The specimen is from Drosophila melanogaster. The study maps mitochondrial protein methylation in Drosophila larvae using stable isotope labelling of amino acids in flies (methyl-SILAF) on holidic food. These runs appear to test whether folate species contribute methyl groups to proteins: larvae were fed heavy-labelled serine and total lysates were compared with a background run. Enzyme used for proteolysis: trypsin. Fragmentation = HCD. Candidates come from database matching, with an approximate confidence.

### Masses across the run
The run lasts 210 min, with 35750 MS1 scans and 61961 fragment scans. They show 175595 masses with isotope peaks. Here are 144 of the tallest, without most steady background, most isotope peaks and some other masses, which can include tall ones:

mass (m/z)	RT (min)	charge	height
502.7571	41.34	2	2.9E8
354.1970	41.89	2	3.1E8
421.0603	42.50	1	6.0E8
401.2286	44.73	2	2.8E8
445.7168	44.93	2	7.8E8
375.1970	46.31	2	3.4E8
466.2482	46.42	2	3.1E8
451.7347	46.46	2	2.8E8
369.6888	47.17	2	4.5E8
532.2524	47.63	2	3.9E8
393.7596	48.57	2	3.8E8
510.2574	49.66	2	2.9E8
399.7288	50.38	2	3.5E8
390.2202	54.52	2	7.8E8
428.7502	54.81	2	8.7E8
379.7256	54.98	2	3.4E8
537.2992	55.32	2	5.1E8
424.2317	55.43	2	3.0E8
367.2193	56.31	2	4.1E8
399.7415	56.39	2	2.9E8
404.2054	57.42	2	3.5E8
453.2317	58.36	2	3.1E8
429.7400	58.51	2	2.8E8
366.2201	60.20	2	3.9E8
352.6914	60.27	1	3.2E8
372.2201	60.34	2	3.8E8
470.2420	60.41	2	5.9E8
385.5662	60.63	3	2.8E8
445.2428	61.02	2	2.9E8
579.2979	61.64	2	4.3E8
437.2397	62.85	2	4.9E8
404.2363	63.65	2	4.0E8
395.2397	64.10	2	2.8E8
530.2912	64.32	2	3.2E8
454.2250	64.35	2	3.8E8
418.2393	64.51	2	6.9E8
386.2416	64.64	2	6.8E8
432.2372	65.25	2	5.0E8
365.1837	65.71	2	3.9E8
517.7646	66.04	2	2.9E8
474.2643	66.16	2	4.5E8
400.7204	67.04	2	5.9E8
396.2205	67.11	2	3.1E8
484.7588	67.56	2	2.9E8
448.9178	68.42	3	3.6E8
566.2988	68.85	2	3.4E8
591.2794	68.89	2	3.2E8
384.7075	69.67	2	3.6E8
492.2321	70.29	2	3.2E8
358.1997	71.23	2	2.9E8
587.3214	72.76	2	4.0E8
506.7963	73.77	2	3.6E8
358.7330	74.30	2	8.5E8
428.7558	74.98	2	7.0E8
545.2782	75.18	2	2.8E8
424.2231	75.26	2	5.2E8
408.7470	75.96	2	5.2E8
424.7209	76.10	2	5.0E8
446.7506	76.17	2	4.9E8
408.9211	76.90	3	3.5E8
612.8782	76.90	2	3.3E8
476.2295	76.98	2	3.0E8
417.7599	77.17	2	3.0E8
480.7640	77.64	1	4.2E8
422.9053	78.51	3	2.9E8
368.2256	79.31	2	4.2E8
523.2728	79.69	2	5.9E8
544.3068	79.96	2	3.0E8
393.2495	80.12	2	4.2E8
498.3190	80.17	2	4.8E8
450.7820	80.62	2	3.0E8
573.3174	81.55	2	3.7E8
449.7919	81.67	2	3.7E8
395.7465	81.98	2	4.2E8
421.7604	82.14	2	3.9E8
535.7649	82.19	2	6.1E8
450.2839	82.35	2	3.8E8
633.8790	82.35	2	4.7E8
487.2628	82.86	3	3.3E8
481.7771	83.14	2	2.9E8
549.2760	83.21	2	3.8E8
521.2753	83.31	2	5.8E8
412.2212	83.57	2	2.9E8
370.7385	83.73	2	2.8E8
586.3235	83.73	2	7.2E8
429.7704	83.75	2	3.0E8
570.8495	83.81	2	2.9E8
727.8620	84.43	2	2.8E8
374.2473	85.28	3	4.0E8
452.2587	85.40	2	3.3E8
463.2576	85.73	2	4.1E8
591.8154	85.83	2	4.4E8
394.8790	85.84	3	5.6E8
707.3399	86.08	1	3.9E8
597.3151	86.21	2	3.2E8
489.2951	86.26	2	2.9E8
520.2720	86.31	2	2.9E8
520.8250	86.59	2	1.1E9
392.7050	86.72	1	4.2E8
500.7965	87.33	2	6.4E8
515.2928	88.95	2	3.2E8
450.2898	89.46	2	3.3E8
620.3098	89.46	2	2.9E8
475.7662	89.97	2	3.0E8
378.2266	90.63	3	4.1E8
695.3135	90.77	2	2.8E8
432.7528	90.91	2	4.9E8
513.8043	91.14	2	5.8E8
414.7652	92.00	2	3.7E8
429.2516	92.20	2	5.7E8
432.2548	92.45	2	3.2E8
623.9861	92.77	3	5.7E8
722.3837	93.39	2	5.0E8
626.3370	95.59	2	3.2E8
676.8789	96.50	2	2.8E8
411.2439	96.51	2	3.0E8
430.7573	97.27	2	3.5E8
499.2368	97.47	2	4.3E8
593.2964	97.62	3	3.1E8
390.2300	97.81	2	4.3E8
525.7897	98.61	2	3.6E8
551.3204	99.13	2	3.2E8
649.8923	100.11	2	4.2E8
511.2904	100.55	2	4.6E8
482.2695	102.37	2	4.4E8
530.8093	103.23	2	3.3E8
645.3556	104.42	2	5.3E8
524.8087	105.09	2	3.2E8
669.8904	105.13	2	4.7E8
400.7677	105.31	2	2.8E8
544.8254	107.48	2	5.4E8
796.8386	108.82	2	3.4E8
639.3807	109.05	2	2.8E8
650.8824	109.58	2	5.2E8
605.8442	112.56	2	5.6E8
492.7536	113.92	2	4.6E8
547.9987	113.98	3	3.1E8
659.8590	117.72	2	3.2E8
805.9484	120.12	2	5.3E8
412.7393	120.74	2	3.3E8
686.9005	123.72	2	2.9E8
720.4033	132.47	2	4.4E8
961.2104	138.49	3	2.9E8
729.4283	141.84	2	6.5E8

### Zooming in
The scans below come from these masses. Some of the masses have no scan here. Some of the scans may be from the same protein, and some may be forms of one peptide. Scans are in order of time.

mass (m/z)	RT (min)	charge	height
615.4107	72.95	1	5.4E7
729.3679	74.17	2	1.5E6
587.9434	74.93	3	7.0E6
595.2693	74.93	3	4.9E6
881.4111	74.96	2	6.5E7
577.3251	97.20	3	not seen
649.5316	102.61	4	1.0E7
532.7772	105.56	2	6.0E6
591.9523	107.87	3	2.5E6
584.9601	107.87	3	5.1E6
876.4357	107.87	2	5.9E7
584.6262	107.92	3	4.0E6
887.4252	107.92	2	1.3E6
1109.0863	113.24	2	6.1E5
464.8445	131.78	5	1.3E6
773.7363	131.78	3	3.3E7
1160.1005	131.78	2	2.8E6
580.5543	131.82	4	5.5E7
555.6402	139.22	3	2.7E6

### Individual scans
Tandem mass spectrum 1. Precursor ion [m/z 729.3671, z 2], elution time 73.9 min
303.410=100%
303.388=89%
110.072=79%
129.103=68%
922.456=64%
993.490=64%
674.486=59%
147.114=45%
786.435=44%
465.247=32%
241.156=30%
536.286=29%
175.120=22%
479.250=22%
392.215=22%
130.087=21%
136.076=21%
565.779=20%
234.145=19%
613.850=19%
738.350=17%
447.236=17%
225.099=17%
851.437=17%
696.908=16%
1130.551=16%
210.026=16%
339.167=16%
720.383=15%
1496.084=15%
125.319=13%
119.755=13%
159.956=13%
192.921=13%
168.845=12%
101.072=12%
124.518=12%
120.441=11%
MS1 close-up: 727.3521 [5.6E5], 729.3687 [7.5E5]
Peaks accounted for:
101.072  Q immonium
110.072  H immonium
129.103  y1-H2O
130.087  y1-NH3
147.114  y1
225.099  int(SH)
234.145  y2
241.156  b2
392.215  y4
447.236  b4-H2O
465.247  b4
479.250  y5
536.286  b5
565.779  y11^2
720.383  y7
738.350  b7
851.437  b8
922.456  y9
993.490  y10
1130.551  y11
Likeliest peptide: (+27.99)-VISHASDLQSSASK
Confidence: 85%
From: Pyruvate carboxylase (Pcb, Q0E9E2)

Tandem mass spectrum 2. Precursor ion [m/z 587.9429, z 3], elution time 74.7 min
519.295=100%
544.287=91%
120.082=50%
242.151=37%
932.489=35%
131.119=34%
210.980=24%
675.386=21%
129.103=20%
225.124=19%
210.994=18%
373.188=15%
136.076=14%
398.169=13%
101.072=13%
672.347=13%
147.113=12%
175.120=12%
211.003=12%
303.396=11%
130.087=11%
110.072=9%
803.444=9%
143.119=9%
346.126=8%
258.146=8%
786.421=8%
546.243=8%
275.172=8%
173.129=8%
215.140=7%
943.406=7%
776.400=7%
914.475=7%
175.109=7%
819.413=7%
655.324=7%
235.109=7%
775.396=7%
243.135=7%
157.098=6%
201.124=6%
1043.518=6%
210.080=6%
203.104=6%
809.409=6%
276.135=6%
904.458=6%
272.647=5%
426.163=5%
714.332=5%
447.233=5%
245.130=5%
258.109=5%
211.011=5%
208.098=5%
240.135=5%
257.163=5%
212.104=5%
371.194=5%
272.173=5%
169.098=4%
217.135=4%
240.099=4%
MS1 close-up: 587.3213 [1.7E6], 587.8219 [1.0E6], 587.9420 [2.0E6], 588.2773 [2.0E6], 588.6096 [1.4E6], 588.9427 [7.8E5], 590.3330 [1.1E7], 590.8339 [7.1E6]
Peaks accounted for:
101.072  Q immonium
120.082  F immonium
173.129  a2
175.120  y1
201.124  b2
272.647  y5^2
346.126  int(TED)
373.188  int(FQP)
398.169  int(DPAN)
447.233  y4
544.287  y5
546.243  b5
655.324  y6-NH3
672.347  y6
714.332  b7
819.413  y7
943.406  b9
Likeliest peptide: VTTEDPANDFQPNTGR
Confidence: 99%
From: Pyruvate carboxylase (Pcb, Q0E9E2)

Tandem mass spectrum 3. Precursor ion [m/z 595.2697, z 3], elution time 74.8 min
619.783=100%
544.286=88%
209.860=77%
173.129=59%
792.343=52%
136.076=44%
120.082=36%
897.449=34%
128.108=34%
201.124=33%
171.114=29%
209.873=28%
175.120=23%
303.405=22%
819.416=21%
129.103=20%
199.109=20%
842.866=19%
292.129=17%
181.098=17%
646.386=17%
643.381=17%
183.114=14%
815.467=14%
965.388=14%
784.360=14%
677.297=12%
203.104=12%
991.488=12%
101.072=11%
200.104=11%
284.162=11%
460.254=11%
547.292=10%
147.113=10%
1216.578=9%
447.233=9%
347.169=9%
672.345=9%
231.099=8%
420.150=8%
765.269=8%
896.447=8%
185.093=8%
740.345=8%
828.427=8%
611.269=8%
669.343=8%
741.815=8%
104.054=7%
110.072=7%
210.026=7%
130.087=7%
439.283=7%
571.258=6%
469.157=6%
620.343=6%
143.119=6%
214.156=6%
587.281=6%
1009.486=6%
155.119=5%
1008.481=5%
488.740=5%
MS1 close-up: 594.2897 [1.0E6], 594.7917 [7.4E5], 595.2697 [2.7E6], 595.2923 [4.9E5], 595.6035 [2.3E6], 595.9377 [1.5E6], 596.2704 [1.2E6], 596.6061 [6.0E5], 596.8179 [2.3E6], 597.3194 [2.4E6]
Relative to scan 2, the neutral mass is about 21.98 Da heavier. Shared peaks include that scan's b2, y1, y4, y5, y6 and y7. Moved by the same mass: scan 2's b9 to 965.388.
Peaks accounted for:
101.072  Q immonium
120.082  F immonium
173.129  a2
175.120  y1
183.114  b2-H2O
185.093  int(TT-H2O)
201.124  b2
203.104  int(TT)
231.099  int(TE)
284.162  b3-H2O
420.150  int(PAND(+21.98))
447.233  y4
544.286  y5
571.258  y10^2
611.269  y11-NH3^2
619.783  y11^2
672.345  y6
677.297  y12^2
741.815  y13^2
792.343  y14^2
819.416  y7
842.866  y15^2
965.388  b9
Likeliest peptide: VTTEDPANDFQPNTGR and a sodium ion in place of a proton (+21.982 Da), position not fixed by the fragments
Confidence: 90%
From: Pyruvate carboxylase (Pcb, Q0E9E2)

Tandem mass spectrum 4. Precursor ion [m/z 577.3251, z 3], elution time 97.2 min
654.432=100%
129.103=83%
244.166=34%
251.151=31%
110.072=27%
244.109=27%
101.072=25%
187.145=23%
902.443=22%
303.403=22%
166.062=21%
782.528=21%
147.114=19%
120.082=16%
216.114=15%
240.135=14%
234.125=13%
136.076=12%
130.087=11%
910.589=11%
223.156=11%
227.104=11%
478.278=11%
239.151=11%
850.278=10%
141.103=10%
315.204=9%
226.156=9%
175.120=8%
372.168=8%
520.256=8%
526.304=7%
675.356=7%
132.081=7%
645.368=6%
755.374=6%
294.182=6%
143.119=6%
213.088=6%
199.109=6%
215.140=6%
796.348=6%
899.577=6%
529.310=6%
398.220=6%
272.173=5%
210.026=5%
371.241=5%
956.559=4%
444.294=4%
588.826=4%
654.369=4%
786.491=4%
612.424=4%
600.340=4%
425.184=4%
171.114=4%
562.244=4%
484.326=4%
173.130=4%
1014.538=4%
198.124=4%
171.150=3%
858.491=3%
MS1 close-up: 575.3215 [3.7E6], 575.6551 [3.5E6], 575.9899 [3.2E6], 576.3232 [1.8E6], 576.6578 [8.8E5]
Peaks accounted for:
101.072  Q immonium
136.076  Y immonium
175.120  y1
187.145  a2
215.140  b2
272.173  y2
294.182  b3-H2O
371.241  y3
484.326  y4
588.826  y10^2
612.424  y5
645.368  y11^2
956.559  y8
Likeliest peptide: TLPELGYTQDKIVPR
Confidence: 90%
From: Pyruvate carboxylase (Pcb, Q0E9E2)

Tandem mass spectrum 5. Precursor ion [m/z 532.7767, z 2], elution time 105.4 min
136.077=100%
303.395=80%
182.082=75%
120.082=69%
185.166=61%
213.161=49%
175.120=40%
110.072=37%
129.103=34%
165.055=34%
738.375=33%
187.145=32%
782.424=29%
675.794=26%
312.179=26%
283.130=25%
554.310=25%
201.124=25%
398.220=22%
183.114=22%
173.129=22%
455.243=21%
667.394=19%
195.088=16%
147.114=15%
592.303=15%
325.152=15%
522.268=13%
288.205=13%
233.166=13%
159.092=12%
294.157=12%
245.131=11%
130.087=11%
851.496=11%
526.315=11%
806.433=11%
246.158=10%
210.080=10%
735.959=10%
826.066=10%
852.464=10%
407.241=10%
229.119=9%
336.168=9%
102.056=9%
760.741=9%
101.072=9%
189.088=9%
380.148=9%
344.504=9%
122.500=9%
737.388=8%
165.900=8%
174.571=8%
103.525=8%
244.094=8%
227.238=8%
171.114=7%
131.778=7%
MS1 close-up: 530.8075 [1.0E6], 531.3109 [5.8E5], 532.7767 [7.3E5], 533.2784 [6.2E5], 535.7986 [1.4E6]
Peaks accounted for:
110.072  H immonium
120.082  F immonium
136.077  Y immonium
182.082  y1
233.166  a2
283.130  y2
294.157  int(HGV)
380.148  y3-H2O
398.220  b3
407.241  int(LHGV)
455.243  b4
526.315  a5
554.310  b5
592.303  y5-H2O
667.394  b6
782.424  b7
Likeliest peptide: FLHGVLDTY
Confidence: 99%
From: Pyruvate carboxylase (Pcb, Q0E9E2)

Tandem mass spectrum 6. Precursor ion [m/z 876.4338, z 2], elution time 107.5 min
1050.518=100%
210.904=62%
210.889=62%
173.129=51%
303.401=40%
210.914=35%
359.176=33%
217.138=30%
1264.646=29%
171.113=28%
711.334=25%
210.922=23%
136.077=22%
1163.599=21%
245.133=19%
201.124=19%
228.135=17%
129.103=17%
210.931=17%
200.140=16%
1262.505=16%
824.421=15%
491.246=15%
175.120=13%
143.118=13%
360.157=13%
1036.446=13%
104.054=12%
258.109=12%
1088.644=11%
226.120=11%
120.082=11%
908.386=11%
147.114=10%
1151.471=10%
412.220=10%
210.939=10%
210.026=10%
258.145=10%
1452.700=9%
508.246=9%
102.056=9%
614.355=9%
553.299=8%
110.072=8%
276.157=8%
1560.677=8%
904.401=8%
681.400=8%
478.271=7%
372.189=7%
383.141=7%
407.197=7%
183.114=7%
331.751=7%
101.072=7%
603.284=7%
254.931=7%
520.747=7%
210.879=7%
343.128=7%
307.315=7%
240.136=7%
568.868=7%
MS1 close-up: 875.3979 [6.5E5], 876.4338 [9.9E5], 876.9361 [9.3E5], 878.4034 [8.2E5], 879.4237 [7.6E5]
Peaks accounted for:
101.072  Q immonium
102.056  E immonium
104.054  M immonium
129.103  y1-H2O
136.077  Y immonium
143.118  a2
147.114  y1
171.113  b2
258.109  int(AEG)
372.189  y3-H2O
491.246  y4
711.334  y6
824.421  y7
1050.518  y9
1163.599  y10
1264.646  y11
1452.700  y13
Likeliest peptide: VAEGMTLPELGYTQDK
Confidence: 99%
From: Pyruvate carboxylase (Pcb, Q0E9E2)

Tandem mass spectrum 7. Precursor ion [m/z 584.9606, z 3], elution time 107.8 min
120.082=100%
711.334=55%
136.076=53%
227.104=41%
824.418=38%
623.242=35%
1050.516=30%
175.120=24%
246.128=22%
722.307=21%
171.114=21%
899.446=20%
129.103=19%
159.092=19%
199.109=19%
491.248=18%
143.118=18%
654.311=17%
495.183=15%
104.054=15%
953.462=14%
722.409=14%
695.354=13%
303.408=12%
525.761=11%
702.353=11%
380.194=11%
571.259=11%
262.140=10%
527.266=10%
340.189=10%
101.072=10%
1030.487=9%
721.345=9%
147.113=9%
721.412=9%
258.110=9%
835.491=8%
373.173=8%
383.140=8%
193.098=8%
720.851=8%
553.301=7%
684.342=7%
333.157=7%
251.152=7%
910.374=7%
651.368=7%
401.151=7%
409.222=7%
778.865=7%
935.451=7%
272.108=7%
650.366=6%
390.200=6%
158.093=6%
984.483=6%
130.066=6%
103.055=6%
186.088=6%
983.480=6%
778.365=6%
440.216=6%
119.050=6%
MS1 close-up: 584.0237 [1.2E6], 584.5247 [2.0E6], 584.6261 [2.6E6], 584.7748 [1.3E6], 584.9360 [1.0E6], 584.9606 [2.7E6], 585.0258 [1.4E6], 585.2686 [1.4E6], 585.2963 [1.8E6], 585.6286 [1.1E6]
Peaks accounted for:
101.072  Q immonium
104.054  M immonium
129.103  y1-H2O
136.076  Y immonium
143.118  a2
147.113  y1
171.114  b2
246.128  y4^2
258.110  int(AEG)
262.140  y2
340.189  int(LPE)
373.173  y3-NH3
390.200  y3
491.248  y4
525.761  y9^2
571.259  b6-H2O
654.311  y5
684.342  b7-H2O
702.353  b7
711.334  y6
824.418  y7
935.451  y8-H2O
953.462  y8
1050.516  y9
Likeliest peptide: VAEGMTLPELGYTQDK selected as M+1
Confidence: 99%
From: Pyruvate carboxylase (Pcb, Q0E9E2)

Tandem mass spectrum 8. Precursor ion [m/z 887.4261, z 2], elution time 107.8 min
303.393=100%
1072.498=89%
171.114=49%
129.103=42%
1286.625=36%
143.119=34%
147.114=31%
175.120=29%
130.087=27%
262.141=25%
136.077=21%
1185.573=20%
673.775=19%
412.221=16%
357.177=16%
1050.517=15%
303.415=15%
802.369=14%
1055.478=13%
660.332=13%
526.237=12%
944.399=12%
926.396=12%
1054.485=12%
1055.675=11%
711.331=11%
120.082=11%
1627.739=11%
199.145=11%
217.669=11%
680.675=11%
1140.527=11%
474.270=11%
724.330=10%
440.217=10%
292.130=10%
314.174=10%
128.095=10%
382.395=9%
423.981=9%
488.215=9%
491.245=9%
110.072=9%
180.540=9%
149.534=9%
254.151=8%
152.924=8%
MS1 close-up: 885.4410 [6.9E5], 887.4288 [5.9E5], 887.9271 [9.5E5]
Compared with scan 6, this peptide measures about 21.98 Da heavier. The peaks in common include that scan's b2, y1, y4 and y6. Shifted by that mass: scan 6's y9 to 1072.498, y10 to 1185.573, y11 to 1286.625.
Peaks accounted for:
129.103  y1-H2O
130.087  y1-NH3
136.077  Y immonium
143.119  a2
147.114  y1
171.114  b2
262.141  y2
357.177  b4
488.215  b5
491.245  y4
711.331  y6
802.369  y14^2
1054.485  y9-H2O
1055.478  y9-NH3
1072.498  y9
1185.573  y10
1286.625  y11
1627.739  b15
Likeliest peptide: VAEGMTLPELGYTQDK, carrying a sodium ion in place of a proton (+21.982 Da) at an undetermined site
Confidence: 90%
From: Pyruvate carboxylase (Pcb, Q0E9E2)

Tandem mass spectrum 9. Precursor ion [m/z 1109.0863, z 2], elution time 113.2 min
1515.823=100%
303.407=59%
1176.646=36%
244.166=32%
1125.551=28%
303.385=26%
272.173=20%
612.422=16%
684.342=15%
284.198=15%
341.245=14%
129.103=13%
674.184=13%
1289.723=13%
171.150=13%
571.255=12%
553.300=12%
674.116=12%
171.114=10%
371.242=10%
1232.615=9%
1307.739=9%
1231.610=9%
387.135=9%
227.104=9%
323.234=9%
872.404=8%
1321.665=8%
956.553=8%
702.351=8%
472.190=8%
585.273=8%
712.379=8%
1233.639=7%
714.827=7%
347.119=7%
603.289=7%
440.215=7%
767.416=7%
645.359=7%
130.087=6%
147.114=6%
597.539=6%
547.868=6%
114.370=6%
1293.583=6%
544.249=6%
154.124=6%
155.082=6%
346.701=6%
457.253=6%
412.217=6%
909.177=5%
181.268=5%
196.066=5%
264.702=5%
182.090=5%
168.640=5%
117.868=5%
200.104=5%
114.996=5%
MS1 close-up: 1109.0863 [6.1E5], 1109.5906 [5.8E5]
Against scan 6, the neutral mass is about 465.30 Da heavier. The peaks in common include scan 6's b2. Moved by the same mass: that scan's y1 to 612.422 (y5 here), y4 to 956.553 (y8 here), y6 to 1176.646 (y10 here), y7 to 1289.723 (y11 here), y9 to 1515.823 (y13 here).
Peaks accounted for:
171.114  b2
272.173  y2
371.242  y3
571.255  b6-H2O
612.422  y5
684.342  b7-H2O
702.351  b7
956.553  y8
1176.646  y10
1289.723  y11
1515.823  y13
Likeliest peptide: VAEGMTLPELGYTQDKIVPR
Confidence: 90%
From: Pyruvate carboxylase (Pcb, Q0E9E2)

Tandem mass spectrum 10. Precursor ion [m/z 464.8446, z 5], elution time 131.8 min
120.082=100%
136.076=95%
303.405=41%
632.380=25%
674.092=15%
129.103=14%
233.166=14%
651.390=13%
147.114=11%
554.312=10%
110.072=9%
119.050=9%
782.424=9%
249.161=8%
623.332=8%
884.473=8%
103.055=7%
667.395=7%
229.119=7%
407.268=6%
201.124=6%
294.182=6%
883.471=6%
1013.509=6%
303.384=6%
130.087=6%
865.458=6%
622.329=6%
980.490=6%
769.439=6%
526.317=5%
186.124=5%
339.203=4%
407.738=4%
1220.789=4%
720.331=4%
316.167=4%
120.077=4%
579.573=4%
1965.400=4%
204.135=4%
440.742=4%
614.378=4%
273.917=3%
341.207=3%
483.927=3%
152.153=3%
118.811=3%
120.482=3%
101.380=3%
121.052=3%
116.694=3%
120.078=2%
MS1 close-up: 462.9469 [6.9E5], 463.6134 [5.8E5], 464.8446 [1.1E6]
Peaks accounted for:
110.072  H immonium
120.082  F immonium
129.103  y1-H2O
130.087  y1-NH3
136.076  Y immonium
147.114  y1
201.124  int(LD-CO)
204.135  y3^2
229.119  int(LD)
233.166  a2
294.182  y2
339.203  int(PQL)
407.268  y3
440.742  y7-H2O^2
526.317  a5
554.312  b5
622.329  y15^3
632.380  y5
667.395  b6
769.439  y6
782.424  b7
865.458  b8-H2O
883.471  b8
884.473  b8+i
1013.509  y8
Likeliest peptide: FLHGVLDTYFIDEHPQLFK selected as M+1
Confidence: 99%
From: Pyruvate carboxylase (Pcb, Q0E9E2)

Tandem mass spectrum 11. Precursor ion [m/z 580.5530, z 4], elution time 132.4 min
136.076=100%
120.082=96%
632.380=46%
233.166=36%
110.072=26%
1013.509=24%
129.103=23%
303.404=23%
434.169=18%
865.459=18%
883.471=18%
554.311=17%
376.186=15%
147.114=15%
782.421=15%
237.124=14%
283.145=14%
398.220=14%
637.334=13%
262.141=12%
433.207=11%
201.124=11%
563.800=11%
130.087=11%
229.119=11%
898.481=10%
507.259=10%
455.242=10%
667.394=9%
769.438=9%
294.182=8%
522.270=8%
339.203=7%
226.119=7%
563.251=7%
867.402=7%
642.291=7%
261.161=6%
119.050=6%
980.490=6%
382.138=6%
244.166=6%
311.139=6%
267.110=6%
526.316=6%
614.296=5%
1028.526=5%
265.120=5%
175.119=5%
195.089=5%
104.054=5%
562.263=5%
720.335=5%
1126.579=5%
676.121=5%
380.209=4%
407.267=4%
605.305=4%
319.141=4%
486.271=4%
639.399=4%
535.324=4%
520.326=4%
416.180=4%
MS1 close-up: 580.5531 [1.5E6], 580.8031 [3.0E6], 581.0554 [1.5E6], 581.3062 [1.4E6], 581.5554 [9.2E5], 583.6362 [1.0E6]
Against scan 5, the neutral mass is about 1254.64 Da heavier. Shared peaks include scan 5's b3, b4, b5, b6 and b7.
Peaks accounted for:
110.072  H immonium
120.082  F immonium
129.103  y1-H2O
130.087  y1-NH3
136.076  Y immonium
147.114  y1
195.089  int(HG)
201.124  int(LD-CO)
226.119  int(PQ)
229.119  int(LD)
233.166  a2
237.124  int(TY-CO)
261.161  b2
265.120  int(TY)
267.110  int(EH)
283.145  int(YF-CO)
294.182  y2
311.139  int(YF)
339.203  int(PQL)
376.186  int(FID)
380.209  b3-H2O
382.138  int(DEH)
398.220  b3
407.267  y3
455.242  b4
486.271  int(PQLF)
507.259  y8^2
526.316  a5
535.324  y4
554.311  b5
563.800  y9^2
632.380  y5
637.334  y10^2
639.399  a6
667.394  b6
769.438  y6
782.421  b7
865.459  b8-H2O
883.471  b8
898.481  y7
1013.509  y8
1028.526  b9-H2O
Likeliest peptide: FLHGVLDTYFIDEHPQLFK
Confidence: 99%
From: Pyruvate carboxylase (Pcb, Q0E9E2)

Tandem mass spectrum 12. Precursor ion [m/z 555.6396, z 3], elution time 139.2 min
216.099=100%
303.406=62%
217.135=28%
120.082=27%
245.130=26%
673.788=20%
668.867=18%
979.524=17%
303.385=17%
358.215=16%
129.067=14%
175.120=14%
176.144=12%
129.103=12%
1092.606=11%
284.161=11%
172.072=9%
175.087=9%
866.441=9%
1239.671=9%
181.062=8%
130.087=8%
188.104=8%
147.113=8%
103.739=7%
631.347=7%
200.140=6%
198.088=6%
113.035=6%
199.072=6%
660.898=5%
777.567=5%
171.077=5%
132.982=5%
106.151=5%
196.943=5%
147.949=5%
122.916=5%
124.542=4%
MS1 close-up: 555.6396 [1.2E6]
Peaks accounted for:
120.082  F immonium
129.103  y1-H2O
130.087  y1-NH3
147.113  y1
188.104  a2
198.088  b2-H2O
199.072  b2-NH3
216.099  b2
217.135  int(PF-CO)
245.130  int(PF)
358.215  int(IPF)
668.867  y11^2
866.441  y7
979.524  y8
1092.606  y9
1239.671  y10
Likeliest peptide: TNIPFLLNVLENQK with a sodium ion in place of a proton (+21.982 Da); the site is not settled
Confidence: 90%
From: Pyruvate carboxylase (Pcb, Q0E9E2)

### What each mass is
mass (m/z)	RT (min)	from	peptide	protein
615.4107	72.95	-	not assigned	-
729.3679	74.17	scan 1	(+27.99)-VISHASDLQSSASK	Pcb
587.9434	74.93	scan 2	VTTEDPANDFQPNTGR	Pcb
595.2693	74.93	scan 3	VTTEDPANDFQPNTGR + a sodium ion in place of a proton (+21.982 Da) (site open)	Pcb
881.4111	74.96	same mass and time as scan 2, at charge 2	VTTEDPANDFQPNTGR	Pcb
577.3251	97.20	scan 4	TLPELGYTQDKIVPR	Pcb
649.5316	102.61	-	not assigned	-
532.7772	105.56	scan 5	FLHGVLDTY	Pcb
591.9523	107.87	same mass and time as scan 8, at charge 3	VAEGMTLPELGYTQDK + a sodium ion in place of a proton (+21.982 Da) (site open)	Pcb
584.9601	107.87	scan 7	VAEGMTLPELGYTQDK selected as M+1	Pcb
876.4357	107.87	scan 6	VAEGMTLPELGYTQDK	Pcb
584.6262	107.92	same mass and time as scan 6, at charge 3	VAEGMTLPELGYTQDK	Pcb
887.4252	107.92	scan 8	VAEGMTLPELGYTQDK plus a sodium ion in place of a proton (+21.982 Da), site not determined	Pcb
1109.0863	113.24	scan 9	VAEGMTLPELGYTQDKIVPR	Pcb
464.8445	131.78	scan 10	FLHGVLDTYFIDEHPQLFK selected as M+1	Pcb
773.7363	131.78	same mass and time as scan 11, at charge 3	FLHGVLDTYFIDEHPQLFK	Pcb
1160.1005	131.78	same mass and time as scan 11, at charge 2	FLHGVLDTYFIDEHPQLFK	Pcb
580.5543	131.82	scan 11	FLHGVLDTYFIDEHPQLFK	Pcb
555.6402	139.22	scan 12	TNIPFLLNVLENQK + a sodium ion in place of a proton (+21.982 Da) (site open)	Pcb

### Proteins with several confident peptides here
- Scans 1, 2, 3, 4, 5, 6, 7, 8, 9, 10, 11 and 12: 8 peptides of Pyruvate carboxylase (Pcb, Q0E9E2). These scans cover residues 353-372, 380-395, 431-444 and 459-491 of its 1197 residues.